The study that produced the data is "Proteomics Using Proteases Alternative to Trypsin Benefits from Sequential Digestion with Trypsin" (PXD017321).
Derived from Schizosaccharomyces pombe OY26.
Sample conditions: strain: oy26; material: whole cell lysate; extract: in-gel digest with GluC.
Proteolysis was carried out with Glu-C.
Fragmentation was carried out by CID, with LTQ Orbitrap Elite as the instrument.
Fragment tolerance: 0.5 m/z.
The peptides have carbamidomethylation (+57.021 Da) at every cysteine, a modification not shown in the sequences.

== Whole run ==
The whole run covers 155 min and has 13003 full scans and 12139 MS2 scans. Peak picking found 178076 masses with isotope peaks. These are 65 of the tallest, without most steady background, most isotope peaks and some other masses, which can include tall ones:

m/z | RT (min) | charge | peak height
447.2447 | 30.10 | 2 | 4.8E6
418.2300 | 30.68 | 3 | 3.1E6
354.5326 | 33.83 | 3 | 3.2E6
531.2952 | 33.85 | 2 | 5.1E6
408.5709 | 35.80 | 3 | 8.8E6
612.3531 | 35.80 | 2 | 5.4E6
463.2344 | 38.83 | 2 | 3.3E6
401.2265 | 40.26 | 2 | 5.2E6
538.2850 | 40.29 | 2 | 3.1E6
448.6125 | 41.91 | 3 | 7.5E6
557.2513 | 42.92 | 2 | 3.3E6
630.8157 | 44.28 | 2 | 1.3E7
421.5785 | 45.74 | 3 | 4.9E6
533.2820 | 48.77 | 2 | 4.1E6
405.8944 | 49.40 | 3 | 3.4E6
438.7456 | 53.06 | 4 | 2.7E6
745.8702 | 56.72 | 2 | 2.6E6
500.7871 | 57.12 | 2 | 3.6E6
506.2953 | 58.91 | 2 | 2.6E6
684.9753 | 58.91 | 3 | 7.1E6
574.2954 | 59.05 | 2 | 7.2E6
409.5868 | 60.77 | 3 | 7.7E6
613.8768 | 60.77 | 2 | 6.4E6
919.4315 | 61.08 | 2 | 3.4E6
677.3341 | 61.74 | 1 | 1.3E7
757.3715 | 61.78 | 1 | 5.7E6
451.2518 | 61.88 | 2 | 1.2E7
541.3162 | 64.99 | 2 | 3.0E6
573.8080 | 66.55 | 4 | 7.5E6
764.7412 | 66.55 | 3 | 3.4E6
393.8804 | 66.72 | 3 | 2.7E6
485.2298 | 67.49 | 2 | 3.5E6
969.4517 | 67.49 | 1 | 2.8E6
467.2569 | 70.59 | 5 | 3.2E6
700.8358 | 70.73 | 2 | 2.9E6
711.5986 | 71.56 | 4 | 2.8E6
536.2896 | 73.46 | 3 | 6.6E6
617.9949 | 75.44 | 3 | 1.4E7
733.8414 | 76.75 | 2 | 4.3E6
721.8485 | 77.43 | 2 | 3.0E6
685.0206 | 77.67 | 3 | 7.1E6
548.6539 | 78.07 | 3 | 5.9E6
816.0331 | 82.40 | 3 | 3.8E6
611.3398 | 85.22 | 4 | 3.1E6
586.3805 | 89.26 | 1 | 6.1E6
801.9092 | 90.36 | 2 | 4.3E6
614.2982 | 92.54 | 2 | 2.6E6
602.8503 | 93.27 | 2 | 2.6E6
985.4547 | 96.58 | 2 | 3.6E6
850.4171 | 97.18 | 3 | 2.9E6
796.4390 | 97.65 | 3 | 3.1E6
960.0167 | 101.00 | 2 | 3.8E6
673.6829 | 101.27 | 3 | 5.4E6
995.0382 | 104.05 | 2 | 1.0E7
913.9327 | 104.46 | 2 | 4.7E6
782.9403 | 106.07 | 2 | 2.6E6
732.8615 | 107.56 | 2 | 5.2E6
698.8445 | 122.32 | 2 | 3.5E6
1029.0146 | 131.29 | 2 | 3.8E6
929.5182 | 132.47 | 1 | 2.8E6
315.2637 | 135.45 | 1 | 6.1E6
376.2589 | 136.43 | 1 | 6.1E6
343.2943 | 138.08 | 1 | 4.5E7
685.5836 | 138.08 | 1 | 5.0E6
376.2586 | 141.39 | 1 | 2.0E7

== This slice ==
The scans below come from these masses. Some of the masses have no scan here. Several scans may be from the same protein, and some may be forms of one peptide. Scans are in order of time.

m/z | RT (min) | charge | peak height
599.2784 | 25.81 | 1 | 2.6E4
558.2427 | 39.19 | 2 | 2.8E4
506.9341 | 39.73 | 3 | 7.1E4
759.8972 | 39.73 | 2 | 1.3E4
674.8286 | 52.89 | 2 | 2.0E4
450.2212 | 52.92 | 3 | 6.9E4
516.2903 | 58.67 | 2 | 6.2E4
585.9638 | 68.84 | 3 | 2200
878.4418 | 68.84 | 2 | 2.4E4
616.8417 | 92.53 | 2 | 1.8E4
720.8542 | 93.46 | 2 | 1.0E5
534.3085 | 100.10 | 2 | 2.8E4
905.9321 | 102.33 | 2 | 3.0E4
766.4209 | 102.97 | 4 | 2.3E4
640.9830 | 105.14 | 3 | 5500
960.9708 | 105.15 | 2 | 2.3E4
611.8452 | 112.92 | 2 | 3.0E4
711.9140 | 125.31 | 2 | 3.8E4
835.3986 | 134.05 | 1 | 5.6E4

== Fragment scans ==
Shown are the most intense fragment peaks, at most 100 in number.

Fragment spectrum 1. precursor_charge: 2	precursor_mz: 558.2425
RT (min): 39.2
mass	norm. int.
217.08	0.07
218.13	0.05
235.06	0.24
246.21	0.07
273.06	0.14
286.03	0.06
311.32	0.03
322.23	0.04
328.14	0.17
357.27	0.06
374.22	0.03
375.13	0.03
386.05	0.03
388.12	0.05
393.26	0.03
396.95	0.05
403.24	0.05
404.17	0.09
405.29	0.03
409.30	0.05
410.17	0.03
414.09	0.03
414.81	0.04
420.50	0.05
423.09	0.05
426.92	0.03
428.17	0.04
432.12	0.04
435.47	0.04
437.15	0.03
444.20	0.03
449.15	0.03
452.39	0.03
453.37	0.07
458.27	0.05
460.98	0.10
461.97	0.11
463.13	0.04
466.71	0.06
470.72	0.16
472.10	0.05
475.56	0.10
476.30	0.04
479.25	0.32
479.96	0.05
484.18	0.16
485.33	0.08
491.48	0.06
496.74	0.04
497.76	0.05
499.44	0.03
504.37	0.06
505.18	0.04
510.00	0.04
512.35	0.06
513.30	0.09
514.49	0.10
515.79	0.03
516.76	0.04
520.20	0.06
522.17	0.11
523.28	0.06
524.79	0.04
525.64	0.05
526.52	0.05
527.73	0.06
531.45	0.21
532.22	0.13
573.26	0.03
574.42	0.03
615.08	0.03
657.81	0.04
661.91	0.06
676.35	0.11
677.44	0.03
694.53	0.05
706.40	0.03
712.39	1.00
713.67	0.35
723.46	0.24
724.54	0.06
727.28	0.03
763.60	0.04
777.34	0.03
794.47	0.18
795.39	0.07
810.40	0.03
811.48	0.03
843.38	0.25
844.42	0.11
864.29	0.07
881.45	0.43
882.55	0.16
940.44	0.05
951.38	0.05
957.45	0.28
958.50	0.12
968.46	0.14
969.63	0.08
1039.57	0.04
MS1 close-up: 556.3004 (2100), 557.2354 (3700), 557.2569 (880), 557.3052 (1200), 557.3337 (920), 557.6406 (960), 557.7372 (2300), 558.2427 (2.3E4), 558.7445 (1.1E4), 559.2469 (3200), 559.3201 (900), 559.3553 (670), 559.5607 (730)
Assigned peaks: 235.06 is y2+ +SE | 322.23 is y3+ +S | 393.26 is y4+ +A | 712.39 is y6+ +YR | 843.38 is y7+ +M | 957.45 is y8+ +N | 479.25 is y8++ | 273.06 is b3+ +SAN | 404.17 is b4+ +M | 723.46 is b6+ +YR | 794.47 is b7+ +A | 881.45 is b8+ +S | 968.46 is b9+ +S | 217.08 is y2-H2O+ | 706.40 is b6-NH3+ | 777.34 is b7-NH3+ | 724.54 is b6+ isotope | 795.39 is b7+ isotope | 844.42 is y7+ isotope | 882.55 is b8+ isotope | 958.50 is y8+ isotope | 969.63 is b9+ isotope
Possible sequences:
1. SANMYRASSE | almost certain

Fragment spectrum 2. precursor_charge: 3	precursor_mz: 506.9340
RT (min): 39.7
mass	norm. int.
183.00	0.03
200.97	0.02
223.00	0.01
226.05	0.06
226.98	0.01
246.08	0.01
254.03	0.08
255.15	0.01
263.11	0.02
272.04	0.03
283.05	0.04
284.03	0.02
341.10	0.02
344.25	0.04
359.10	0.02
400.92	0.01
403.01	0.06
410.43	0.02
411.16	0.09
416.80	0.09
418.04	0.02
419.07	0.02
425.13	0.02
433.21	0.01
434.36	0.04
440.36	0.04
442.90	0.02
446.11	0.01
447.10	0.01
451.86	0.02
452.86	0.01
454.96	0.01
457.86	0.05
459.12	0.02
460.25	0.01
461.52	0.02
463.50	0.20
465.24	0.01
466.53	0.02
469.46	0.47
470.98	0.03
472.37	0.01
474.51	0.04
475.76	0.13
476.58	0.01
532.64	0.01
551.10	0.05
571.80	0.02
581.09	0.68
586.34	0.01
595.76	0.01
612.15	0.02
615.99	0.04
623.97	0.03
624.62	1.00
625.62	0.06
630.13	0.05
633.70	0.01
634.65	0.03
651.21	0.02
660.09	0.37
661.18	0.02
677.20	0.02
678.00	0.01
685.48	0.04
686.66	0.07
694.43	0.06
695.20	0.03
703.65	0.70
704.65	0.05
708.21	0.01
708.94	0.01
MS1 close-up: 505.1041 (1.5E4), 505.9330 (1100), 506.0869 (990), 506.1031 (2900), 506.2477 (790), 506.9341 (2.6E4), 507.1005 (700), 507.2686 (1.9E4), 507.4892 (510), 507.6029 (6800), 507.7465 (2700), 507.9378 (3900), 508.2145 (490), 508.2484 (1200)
Assigned peaks: 581.09 is y10++ | 624.62 is y11++ +S | 416.80 is y11+++ | 660.09 is y12++ +A | 703.65 is y13++ +S | 469.46 is y13+++ | 200.97 is b2+ +[Acetyl]-AS | 272.04 is b3+ +A | 630.13 is b7+ | 463.50 is y13-H2O+++
Possible sequences:
1. [Acetyl]-ASASPSSSRRLTKE | almost certain

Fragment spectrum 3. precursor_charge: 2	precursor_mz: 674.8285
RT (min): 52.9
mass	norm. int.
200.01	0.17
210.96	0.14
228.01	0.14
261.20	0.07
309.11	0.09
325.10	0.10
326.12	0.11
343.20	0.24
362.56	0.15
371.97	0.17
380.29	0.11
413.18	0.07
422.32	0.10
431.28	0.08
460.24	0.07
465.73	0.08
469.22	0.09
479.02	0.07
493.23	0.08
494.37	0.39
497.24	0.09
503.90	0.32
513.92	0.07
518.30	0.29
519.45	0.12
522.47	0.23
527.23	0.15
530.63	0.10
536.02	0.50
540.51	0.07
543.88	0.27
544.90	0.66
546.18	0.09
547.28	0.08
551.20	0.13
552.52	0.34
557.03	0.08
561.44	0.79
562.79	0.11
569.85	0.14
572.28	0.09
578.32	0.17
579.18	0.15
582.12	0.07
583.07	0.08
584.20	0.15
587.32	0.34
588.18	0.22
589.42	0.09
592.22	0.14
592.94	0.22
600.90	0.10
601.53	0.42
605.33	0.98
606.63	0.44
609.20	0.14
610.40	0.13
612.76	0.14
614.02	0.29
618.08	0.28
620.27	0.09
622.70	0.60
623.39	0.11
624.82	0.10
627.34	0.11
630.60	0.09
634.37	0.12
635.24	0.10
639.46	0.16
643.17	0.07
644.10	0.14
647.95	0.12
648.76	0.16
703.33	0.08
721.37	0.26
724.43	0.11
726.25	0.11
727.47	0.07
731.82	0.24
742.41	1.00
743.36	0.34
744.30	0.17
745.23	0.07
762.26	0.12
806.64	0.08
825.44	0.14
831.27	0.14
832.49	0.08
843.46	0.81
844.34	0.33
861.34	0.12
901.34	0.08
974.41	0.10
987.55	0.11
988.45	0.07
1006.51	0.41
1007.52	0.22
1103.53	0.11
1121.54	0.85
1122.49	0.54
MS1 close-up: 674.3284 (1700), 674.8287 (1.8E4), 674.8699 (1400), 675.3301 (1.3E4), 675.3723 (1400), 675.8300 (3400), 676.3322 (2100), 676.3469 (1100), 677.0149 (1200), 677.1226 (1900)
Assigned peaks: 261.20 is y2+ +LE | 518.30 is y4+ +RT | 605.33 is y5+ +S | 742.41 is y6+ +H | 843.46 is y7+ +T | 422.32 is y7++ | 1006.51 is y8+ +Y | 503.90 is y8++ | 1121.54 is y9+ +D | 561.44 is y9++ | 228.01 is b2+ +NI | 343.20 is b3+ +D | 987.55 is b8+ | 494.37 is b8++ | 544.90 is b9++ +T | 601.53 is b10++ +L | 724.43 is y6-H2O+ | 825.44 is y7-H2O+ | 413.18 is y7-H2O++ | 1103.53 is y9-H2O+ | 325.10 is b3-H2O+ | 326.12 is b3-NH3+ | 519.45 is y4+ isotope | 743.36 is y6+ isotope | 844.34 is y7+ isotope | 1007.52 is y8+ isotope | 1122.49 is y9+ isotope
Possible sequences:
1. NIDYTHSRTLE | almost certain

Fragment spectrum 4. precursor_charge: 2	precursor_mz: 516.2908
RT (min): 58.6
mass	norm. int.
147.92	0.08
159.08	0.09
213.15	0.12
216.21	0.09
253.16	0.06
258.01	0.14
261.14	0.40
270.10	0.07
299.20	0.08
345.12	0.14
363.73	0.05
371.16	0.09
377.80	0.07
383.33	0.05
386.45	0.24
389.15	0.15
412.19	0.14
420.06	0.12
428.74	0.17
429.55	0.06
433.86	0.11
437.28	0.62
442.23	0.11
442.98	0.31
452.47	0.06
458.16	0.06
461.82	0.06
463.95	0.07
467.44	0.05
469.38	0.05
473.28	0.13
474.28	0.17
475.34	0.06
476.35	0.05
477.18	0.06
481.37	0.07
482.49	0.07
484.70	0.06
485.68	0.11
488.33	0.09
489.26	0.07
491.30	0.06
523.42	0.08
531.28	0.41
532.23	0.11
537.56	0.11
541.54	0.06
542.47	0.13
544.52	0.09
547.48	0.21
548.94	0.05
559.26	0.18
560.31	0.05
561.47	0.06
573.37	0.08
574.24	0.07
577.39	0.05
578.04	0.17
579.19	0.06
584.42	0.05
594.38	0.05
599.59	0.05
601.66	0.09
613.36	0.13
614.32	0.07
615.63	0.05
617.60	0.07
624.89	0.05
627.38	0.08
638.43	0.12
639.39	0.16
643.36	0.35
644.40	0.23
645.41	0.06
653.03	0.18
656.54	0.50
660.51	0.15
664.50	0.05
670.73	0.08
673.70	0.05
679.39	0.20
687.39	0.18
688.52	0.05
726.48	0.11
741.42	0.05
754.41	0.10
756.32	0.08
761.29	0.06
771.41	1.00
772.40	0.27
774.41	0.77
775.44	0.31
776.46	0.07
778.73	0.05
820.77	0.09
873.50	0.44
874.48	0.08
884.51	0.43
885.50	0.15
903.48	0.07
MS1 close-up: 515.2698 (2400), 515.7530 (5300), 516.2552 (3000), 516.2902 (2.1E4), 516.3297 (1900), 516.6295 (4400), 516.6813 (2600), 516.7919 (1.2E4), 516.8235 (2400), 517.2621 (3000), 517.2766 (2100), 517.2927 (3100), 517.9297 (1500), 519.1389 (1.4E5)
Assigned peaks: 261.14 is y2+ +IE | 389.15 is y3+ +Q | 559.26 is y5+ +GL | 687.39 is y6+ +K | 774.41 is y7+ +S | 873.50 is y8+ +V | 437.28 is y8++ | 159.08 is b2+ +SA | 258.01 is b3+ +V | 345.12 is b4+ +S | 473.28 is b5+ +K | 643.36 is b7+ +GL | 771.41 is b8+ +Q | 884.51 is b9+ +I | 442.98 is b9++ | 371.16 is y3-H2O+ | 756.32 is y7-H2O+ | 754.41 is b8-NH3+ | 560.31 is y5+ isotope | 688.52 is y6+ isotope | 772.40 is b8+ isotope | 775.44 is y7+ isotope | 874.48 is y8+ isotope | 885.50 is b9+ isotope
Possible sequences:
1. SAVSKGLQIE | almost certain

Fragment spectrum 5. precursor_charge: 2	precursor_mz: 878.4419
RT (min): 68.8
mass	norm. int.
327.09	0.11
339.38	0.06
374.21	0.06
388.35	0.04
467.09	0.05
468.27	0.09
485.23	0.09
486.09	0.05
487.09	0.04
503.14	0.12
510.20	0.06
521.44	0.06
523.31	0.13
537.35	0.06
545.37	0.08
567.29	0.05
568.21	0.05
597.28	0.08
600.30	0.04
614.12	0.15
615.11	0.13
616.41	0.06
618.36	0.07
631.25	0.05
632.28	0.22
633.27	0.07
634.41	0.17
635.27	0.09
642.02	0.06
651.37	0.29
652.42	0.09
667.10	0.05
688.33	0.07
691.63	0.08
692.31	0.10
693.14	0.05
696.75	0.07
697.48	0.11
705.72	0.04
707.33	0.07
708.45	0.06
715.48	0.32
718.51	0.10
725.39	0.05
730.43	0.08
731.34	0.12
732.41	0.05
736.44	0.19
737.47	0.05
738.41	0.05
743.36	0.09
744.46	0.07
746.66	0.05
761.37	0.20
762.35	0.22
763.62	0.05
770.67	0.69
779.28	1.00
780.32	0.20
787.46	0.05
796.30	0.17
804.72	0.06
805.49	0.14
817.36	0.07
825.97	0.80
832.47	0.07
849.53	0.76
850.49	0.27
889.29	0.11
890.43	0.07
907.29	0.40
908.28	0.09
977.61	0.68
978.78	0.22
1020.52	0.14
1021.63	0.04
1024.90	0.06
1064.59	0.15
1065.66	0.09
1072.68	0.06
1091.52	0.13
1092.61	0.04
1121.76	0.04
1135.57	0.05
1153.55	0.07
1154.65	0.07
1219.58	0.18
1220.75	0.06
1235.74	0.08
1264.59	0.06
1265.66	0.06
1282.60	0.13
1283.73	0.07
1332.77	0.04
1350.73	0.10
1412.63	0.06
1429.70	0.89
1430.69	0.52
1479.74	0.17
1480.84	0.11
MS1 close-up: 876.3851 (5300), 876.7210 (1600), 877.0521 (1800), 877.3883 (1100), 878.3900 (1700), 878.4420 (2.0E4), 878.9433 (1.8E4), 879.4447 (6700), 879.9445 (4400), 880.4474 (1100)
Assigned peaks: 692.31 is y6+ | 779.28 is y7+ +S | 907.29 is y8+ +Q | 1020.52 is y9+ +I | 1091.52 is y10+ +A | 1219.58 is y11+ +K | 1429.70 is y13+ +PI | 715.48 is y13++ | 327.09 is b3+ +VVQ | 537.35 is b5+ +PI | 736.44 is b7+ +KA | 849.53 is b8+ +I | 977.61 is b9+ +Q | 1064.59 is b10+ +S | 1121.76 is b11+ +G | 1235.74 is b12+ +N | 1350.73 is b13+ +D | 1479.74 is b14+ +E | 503.14 is y4-H2O+ | 889.29 is y8-H2O+ | 1412.63 is y13-NH3+ | 718.51 is b7-H2O+ | 832.47 is b8-NH3+ | 693.14 is y6+ isotope | 737.47 is b7+ isotope | 780.32 is y7+ isotope | 850.49 is b8+ isotope | 890.43 is y8-H2O+ isotope | 908.28 is y8+ isotope | 978.78 is b9+ isotope | 1021.63 is y9+ isotope | 1065.66 is b10+ isotope | 1092.61 is y10+ isotope | 1220.75 is y11+ isotope | 1430.69 is y13+ isotope | 1480.84 is b14+ isotope
Possible sequences:
1. VVQPIKAIQSGNDEEE | almost certain

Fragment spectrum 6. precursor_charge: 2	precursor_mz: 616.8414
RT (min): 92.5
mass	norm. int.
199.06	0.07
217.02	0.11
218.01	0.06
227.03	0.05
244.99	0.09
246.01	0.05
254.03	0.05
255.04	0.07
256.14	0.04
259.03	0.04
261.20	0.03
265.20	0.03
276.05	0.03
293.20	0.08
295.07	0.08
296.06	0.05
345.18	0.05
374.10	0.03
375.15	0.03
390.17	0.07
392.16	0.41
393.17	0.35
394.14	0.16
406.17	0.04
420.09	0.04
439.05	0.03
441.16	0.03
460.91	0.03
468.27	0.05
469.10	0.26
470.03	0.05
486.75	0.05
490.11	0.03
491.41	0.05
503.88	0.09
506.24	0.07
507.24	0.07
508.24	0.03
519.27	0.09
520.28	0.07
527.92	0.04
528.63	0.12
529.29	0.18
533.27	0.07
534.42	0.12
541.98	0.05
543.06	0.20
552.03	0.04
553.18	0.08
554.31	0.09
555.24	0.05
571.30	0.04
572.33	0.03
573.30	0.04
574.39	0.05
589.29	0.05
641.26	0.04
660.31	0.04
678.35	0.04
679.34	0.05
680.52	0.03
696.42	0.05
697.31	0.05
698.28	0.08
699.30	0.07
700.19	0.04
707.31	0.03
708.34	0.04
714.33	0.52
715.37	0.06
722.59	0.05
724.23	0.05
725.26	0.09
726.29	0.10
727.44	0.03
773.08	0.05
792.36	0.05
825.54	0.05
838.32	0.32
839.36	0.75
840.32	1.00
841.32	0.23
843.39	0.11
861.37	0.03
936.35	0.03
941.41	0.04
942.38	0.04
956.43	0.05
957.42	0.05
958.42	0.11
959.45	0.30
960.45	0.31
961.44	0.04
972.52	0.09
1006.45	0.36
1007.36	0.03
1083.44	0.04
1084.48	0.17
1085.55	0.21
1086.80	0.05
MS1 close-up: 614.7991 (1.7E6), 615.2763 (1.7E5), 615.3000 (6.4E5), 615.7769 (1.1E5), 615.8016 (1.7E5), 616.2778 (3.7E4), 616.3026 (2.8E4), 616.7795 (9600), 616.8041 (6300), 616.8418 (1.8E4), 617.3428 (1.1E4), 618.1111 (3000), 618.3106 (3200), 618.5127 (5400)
Assigned peaks: 261.20 is y2+ +LE | 714.33 is y6+ | 843.39 is y7+ +E | 1006.45 is y8+ +Y | 503.88 is y8++ | 227.03 is b2+ +IL | 390.17 is b3+ +Y | 519.27 is b4+ +E | 972.52 is b8+ | 1085.55 is b9+ +L | 696.42 is y6-H2O+ | 697.31 is y6-NH3+ | 839.36 is b7-H2O+ | 199.06 is a2+ | 715.37 is y6+ isotope | 1007.36 is y8+ isotope
Possible sequences:
1. ILYEPLKDLE | highly likely

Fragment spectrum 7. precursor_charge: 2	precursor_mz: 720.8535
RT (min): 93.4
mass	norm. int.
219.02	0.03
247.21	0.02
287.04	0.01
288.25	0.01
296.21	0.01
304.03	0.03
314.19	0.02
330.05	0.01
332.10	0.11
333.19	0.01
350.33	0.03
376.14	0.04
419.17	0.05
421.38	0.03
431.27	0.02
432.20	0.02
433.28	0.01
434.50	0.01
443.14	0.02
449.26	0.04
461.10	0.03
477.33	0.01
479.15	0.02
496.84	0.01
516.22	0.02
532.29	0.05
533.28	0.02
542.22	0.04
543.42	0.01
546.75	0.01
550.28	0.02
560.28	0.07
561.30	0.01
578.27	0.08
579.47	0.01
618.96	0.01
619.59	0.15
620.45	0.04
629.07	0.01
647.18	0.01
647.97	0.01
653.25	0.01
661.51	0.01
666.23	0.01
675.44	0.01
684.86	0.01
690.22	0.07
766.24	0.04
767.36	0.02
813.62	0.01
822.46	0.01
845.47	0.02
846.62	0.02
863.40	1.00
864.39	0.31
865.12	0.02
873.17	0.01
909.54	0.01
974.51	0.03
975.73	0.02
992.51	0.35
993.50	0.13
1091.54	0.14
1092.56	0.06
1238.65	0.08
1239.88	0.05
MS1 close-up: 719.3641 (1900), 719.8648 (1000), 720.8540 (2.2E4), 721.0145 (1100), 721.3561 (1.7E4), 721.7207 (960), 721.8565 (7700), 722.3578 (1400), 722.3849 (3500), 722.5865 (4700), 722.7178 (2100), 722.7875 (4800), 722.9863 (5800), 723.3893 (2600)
Assigned peaks: 304.03 is y2+ +RE | 419.17 is y3+ +D | 532.29 is y4+ +I | 766.24 is y6+ +FS | 863.40 is y7+ +P | 992.51 is y8+ +E | 1091.54 is y9+ +V | 1238.65 is y10+ +F | 619.59 is y10++ | 350.33 is b3+ +TTF | 449.26 is b4+ +V | 578.27 is b5+ +E | 974.51 is y8-H2O+ | 332.10 is b3-H2O+ | 431.27 is b4-H2O+ | 560.28 is b5-H2O+ | 421.38 is a4+ | 550.28 is a5+ | 533.28 is y4+ isotope | 561.30 is b5-H2O+ isotope | 579.47 is b5+ isotope | 767.36 is y6+ isotope | 864.39 is y7+ isotope | 993.50 is y8+ isotope | 1092.56 is y9+ isotope
Possible sequences:
1. TTFVEPFSIDRE | almost certain

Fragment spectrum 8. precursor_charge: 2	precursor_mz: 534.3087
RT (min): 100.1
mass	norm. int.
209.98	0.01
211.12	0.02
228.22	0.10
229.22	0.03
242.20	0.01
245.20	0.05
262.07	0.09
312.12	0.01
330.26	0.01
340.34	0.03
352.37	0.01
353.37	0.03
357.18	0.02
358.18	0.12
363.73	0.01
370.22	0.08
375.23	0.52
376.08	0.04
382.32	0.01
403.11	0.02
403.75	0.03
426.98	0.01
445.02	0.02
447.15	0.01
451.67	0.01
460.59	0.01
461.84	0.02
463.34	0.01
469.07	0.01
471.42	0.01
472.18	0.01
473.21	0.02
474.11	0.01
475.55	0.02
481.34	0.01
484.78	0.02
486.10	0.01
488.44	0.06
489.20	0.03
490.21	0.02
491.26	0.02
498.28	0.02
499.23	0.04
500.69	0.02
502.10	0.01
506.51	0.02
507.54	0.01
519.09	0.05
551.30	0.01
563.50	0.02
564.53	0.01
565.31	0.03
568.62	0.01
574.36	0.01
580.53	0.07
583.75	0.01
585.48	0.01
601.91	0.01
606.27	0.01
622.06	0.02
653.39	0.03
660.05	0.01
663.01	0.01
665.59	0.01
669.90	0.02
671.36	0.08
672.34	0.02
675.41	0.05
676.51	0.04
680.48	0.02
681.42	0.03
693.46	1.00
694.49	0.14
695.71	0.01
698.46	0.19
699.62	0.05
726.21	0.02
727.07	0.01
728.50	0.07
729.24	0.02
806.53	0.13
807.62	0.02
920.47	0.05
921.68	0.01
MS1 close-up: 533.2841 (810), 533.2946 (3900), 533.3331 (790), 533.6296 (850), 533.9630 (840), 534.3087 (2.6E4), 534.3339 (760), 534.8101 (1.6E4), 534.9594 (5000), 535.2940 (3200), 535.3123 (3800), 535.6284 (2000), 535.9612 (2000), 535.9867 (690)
Assigned peaks: 262.07 is y2+ +NE | 375.23 is y3+ +L | 488.44 is y4+ +I | 698.46 is y6+ +PL | 370.22 is b3+ +QLQ | 693.46 is b6+ +PLI | 806.53 is b7+ +L | 920.47 is b8+ +N | 245.20 is y2-NH3+ | 357.18 is y3-H2O+ | 358.18 is y3-NH3+ | 681.42 is y6-NH3+ | 675.41 is b6-H2O+ | 376.08 is y3+ isotope | 694.49 is b6+ isotope | 699.62 is y6+ isotope | 807.62 is b7+ isotope
Possible sequences:
1. QLQPLILNE | almost certain

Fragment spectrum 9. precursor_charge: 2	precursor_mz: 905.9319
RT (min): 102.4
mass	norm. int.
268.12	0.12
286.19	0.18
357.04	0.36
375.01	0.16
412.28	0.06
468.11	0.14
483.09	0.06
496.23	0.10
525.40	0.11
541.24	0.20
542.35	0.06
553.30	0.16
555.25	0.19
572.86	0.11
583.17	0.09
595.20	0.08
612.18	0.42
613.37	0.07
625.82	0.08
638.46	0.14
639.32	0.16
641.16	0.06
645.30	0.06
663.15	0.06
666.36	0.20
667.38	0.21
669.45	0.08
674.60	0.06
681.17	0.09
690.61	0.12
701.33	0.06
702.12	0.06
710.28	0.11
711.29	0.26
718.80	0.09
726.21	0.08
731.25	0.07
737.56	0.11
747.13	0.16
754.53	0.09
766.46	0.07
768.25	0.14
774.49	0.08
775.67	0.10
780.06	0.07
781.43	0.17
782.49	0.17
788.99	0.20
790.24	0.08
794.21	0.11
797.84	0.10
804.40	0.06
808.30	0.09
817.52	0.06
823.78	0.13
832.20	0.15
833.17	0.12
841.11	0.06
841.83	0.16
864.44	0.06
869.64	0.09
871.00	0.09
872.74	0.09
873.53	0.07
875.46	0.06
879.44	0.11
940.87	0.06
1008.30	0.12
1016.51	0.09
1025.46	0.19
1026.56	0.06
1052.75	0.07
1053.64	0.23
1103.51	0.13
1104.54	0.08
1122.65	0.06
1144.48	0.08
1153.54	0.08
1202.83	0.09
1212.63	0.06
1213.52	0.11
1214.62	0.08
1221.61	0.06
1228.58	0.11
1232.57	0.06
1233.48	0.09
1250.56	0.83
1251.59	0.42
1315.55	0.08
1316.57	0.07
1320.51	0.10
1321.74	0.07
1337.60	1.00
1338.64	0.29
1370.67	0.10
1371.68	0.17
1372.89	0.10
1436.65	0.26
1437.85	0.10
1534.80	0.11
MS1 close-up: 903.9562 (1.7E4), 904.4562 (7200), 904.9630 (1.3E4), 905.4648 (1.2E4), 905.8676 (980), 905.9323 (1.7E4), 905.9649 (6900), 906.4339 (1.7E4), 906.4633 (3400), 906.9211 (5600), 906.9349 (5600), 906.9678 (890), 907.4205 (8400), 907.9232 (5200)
Assigned peaks: none made
Possible sequences: unidentified

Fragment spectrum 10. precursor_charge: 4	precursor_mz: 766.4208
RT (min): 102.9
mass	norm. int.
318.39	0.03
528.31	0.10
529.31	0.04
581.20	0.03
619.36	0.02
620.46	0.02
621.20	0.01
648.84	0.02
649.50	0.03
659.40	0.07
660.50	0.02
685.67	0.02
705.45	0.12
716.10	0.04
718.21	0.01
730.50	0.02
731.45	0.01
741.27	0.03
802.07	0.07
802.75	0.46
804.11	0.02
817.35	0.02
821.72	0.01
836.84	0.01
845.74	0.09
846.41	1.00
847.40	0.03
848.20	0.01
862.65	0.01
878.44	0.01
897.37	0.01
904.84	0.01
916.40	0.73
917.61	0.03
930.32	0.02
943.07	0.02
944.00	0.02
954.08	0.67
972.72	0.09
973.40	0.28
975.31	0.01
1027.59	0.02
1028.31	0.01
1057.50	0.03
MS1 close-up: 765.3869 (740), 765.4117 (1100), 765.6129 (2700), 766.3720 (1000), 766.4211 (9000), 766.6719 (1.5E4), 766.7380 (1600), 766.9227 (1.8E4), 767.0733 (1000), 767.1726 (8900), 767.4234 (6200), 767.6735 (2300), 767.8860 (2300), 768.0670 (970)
Assigned peaks: none made
Possible sequences: no confident match

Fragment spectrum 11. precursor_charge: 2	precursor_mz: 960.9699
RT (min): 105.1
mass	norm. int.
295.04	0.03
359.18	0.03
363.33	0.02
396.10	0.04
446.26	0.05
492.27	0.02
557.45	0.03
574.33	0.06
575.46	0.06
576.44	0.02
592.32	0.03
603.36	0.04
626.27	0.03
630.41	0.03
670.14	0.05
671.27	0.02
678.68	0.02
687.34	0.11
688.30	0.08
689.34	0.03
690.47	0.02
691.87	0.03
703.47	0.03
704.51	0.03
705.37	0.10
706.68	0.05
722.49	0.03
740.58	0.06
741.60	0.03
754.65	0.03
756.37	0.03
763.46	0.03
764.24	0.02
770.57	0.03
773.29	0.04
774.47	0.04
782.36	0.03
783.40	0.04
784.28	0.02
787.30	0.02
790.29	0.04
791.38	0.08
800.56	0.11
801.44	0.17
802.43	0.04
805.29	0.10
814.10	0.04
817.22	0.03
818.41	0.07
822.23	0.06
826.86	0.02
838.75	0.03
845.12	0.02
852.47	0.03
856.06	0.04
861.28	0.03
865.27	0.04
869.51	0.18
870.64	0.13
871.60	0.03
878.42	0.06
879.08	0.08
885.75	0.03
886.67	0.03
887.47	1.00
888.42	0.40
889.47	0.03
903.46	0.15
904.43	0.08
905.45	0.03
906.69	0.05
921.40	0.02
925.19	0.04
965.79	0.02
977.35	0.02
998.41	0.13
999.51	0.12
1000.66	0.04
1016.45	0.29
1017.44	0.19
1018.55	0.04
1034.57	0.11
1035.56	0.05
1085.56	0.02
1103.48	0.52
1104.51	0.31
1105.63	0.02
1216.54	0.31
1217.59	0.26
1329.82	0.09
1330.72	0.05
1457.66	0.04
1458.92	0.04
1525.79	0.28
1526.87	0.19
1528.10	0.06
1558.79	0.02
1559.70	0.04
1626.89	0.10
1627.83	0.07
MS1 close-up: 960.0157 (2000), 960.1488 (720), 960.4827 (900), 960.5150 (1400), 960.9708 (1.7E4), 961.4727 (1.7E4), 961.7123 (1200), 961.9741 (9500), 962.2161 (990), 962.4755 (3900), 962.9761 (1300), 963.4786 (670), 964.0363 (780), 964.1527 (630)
Assigned peaks: 703.47 is y6+ | 887.47 is y8+ +PS | 1016.45 is y9+ +E | 1103.48 is y10+ +S | 1216.54 is y11+ +I | 1329.82 is y12+ +I | 1457.66 is y13+ +Q | 1558.79 is y14+ +T | 363.33 is b3+ +NTF | 592.32 is b5+ +TQ | 705.37 is b6+ +I | 818.41 is b7+ +I | 1034.57 is b9+ +SE | 1525.79 is b14+ | 1626.89 is b15+ +T | 869.51 is y8-H2O+ | 998.41 is y9-H2O+ | 1085.56 is y10-H2O+ | 446.26 is b4-H2O+ | 574.33 is b5-H2O+ | 687.34 is b6-H2O+ | 800.56 is b7-H2O+ | 801.44 is b7-NH3+ | 802.43 is b7-NH3+ isotope | 870.64 is y8-H2O+ isotope | 888.42 is y8+ isotope | 1017.44 is y9+ isotope | 1035.56 is b9+ isotope | 1104.51 is y10+ isotope | 1217.59 is y11+ isotope | 1330.72 is y12+ isotope | 1526.87 is b14+ isotope | 1627.83 is b15+ isotope
Possible sequences:
1. NTFTQIISEPSHGITFE | almost certain

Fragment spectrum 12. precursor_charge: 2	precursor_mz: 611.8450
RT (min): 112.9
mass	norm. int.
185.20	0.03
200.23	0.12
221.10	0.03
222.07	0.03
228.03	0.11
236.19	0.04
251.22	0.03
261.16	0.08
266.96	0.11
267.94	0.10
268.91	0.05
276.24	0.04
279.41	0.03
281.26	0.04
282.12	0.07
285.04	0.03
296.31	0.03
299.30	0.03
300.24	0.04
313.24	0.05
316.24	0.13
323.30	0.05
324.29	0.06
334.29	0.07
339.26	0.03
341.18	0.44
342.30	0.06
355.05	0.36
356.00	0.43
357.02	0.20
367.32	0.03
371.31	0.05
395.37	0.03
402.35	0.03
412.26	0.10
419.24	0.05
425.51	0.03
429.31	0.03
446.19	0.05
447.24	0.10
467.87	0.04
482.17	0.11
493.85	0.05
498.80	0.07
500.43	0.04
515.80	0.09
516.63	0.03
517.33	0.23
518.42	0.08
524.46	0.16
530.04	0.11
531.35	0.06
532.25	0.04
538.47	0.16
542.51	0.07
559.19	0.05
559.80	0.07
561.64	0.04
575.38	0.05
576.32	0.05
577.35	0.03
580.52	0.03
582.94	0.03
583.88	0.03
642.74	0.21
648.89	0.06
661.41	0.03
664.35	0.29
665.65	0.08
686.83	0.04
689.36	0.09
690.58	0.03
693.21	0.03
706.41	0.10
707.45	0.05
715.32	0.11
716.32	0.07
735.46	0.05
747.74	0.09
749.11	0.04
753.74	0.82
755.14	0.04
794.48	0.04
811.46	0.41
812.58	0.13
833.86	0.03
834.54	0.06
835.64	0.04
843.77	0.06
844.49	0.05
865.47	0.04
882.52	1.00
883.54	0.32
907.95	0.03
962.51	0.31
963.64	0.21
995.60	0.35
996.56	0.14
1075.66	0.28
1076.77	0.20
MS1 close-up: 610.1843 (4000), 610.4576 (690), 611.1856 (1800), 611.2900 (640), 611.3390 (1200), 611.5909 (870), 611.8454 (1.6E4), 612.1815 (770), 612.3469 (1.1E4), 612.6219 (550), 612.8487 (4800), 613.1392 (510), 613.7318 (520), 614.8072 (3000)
Assigned peaks: 261.16 is y2+ +LE | 517.33 is y4+ +KQ | 664.35 is y5+ +F | 811.46 is y6+ +F | 882.52 is y7+ +A | 995.60 is y8+ +I | 228.03 is b2+ +NL | 341.18 is b3+ +I | 412.26 is b4+ +A | 706.41 is b6+ +FF | 834.54 is b7+ +K | 962.51 is b8+ +Q | 1075.66 is b9+ +L | 538.47 is b9++ | 794.48 is y6-NH3+ | 865.47 is y7-NH3+ | 323.30 is b3-H2O+ | 324.29 is b3-NH3+ | 689.36 is b6-NH3+ | 200.23 is a2+ | 313.24 is a3+ | 531.35 is a5+ | 518.42 is y4+ isotope | 707.45 is b6+ isotope | 812.58 is y6+ isotope | 883.54 is y7+ isotope | 963.64 is b8+ isotope | 996.56 is y8+ isotope | 1076.77 is b9+ isotope
Possible sequences:
1. NLIAFFKQLE | almost certain

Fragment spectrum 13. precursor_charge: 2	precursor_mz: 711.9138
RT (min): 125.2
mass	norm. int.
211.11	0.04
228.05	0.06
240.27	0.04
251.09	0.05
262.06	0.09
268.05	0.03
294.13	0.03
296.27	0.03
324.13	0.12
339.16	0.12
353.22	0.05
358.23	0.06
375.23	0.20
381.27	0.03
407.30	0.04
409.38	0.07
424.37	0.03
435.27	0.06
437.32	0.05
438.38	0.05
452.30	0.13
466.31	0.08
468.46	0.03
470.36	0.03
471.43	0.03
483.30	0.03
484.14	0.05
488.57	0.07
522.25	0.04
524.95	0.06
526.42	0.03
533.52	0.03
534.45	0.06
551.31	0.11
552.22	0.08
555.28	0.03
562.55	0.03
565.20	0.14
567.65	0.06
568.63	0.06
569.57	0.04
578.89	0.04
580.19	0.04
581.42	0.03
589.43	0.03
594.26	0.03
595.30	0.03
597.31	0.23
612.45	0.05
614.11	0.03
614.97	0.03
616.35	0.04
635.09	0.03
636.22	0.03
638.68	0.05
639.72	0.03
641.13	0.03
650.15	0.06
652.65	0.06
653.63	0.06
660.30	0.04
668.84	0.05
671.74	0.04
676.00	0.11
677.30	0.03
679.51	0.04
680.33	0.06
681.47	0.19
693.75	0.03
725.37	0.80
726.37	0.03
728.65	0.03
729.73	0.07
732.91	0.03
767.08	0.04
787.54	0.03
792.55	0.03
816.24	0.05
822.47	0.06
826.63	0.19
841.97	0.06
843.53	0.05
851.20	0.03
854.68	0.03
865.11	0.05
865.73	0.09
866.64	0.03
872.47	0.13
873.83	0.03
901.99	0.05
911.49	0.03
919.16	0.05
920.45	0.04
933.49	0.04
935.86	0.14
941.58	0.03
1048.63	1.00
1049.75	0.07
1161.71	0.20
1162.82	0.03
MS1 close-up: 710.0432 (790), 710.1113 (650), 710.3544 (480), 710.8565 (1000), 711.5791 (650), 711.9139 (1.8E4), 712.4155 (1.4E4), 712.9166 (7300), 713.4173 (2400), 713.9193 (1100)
Compared with scan 8, the neutral mass is about 355.21 Da heavier. Shared peaks include scan 8's y2+ and y3+. Moved by the same mass: scan 8's b3+ to 725.37 (b6+ here), b6+ to 1048.63 (b9+ here), b7+ to 1161.71 (b10+ here).
Assigned peaks: 262.06 is y2+ +NE | 375.23 is y3+ +L | 826.63 is y7+ | 597.31 is b5+ | 725.37 is b6+ +Q | 822.47 is b7+ +P | 1048.63 is b9+ +LI | 1161.71 is b10+ +L | 681.47 is y6-NH3+ | 339.16 is b3-NH3+ | 466.31 is b4-H2O+ | 726.37 is b6+ isotope | 1049.75 is b9+ isotope | 1162.82 is b10+ isotope
Possible sequences:
1. LLEQLQPLILNE | almost certain

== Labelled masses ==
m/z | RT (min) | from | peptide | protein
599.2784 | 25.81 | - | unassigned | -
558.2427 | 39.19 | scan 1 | SANMYRASSE | rpn1302
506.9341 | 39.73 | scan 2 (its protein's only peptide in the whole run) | [Acetyl]-ASASPSSSRRLTKE | ubc14 (rests on one peptide)
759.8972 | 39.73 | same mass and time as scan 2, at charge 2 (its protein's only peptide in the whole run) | [Acetyl]-ASASPSSSRRLTKE | ubc14 (rests on one peptide)
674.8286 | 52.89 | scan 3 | NIDYTHSRTLE | rpn1302
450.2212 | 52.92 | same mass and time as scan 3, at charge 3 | NIDYTHSRTLE | rpn1302
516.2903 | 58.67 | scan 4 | SAVSKGLQIE | SPAC22A12.14c
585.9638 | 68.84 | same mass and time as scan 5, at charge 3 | VVQPIKAIQSGNDEEE | SPAC22A12.14c
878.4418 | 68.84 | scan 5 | VVQPIKAIQSGNDEEE | SPAC22A12.14c
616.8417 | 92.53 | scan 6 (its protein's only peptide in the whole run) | ILYEPLKDLE | SPAC17C9.14 (rests on one peptide)
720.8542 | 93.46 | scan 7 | TTFVEPFSIDRE | rpn1302
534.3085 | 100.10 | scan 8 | QLQPLILNE | rpn1302
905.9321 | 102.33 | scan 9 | unassigned | -
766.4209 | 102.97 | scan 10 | unassigned | -
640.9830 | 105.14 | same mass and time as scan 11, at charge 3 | NTFTQIISEPSHGITFE | SPAC22A12.14c
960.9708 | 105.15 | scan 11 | NTFTQIISEPSHGITFE | SPAC22A12.14c
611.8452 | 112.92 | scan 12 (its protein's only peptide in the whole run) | NLIAFFKQLE | slm1 (rests on one peptide)
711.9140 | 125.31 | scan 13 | LLEQLQPLILNE | rpn1302
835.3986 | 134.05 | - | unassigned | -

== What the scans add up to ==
- Scans 1, 3, 7, 8 and 13: 5 peptides of Proteasomal ubiquitin receptor ADRM1 homolog rpn1302 (rpn1302, Q9USM1). These scans cover residues 197-206 and 234-268 of its 388 residues.
- Scans 4, 5 and 11: 3 peptides of BSD domain-containing protein C22A12.14c (SPAC22A12.14c, O13905). These scans cover residues 149-165, 217-232 and 282-291 of its 347 residues.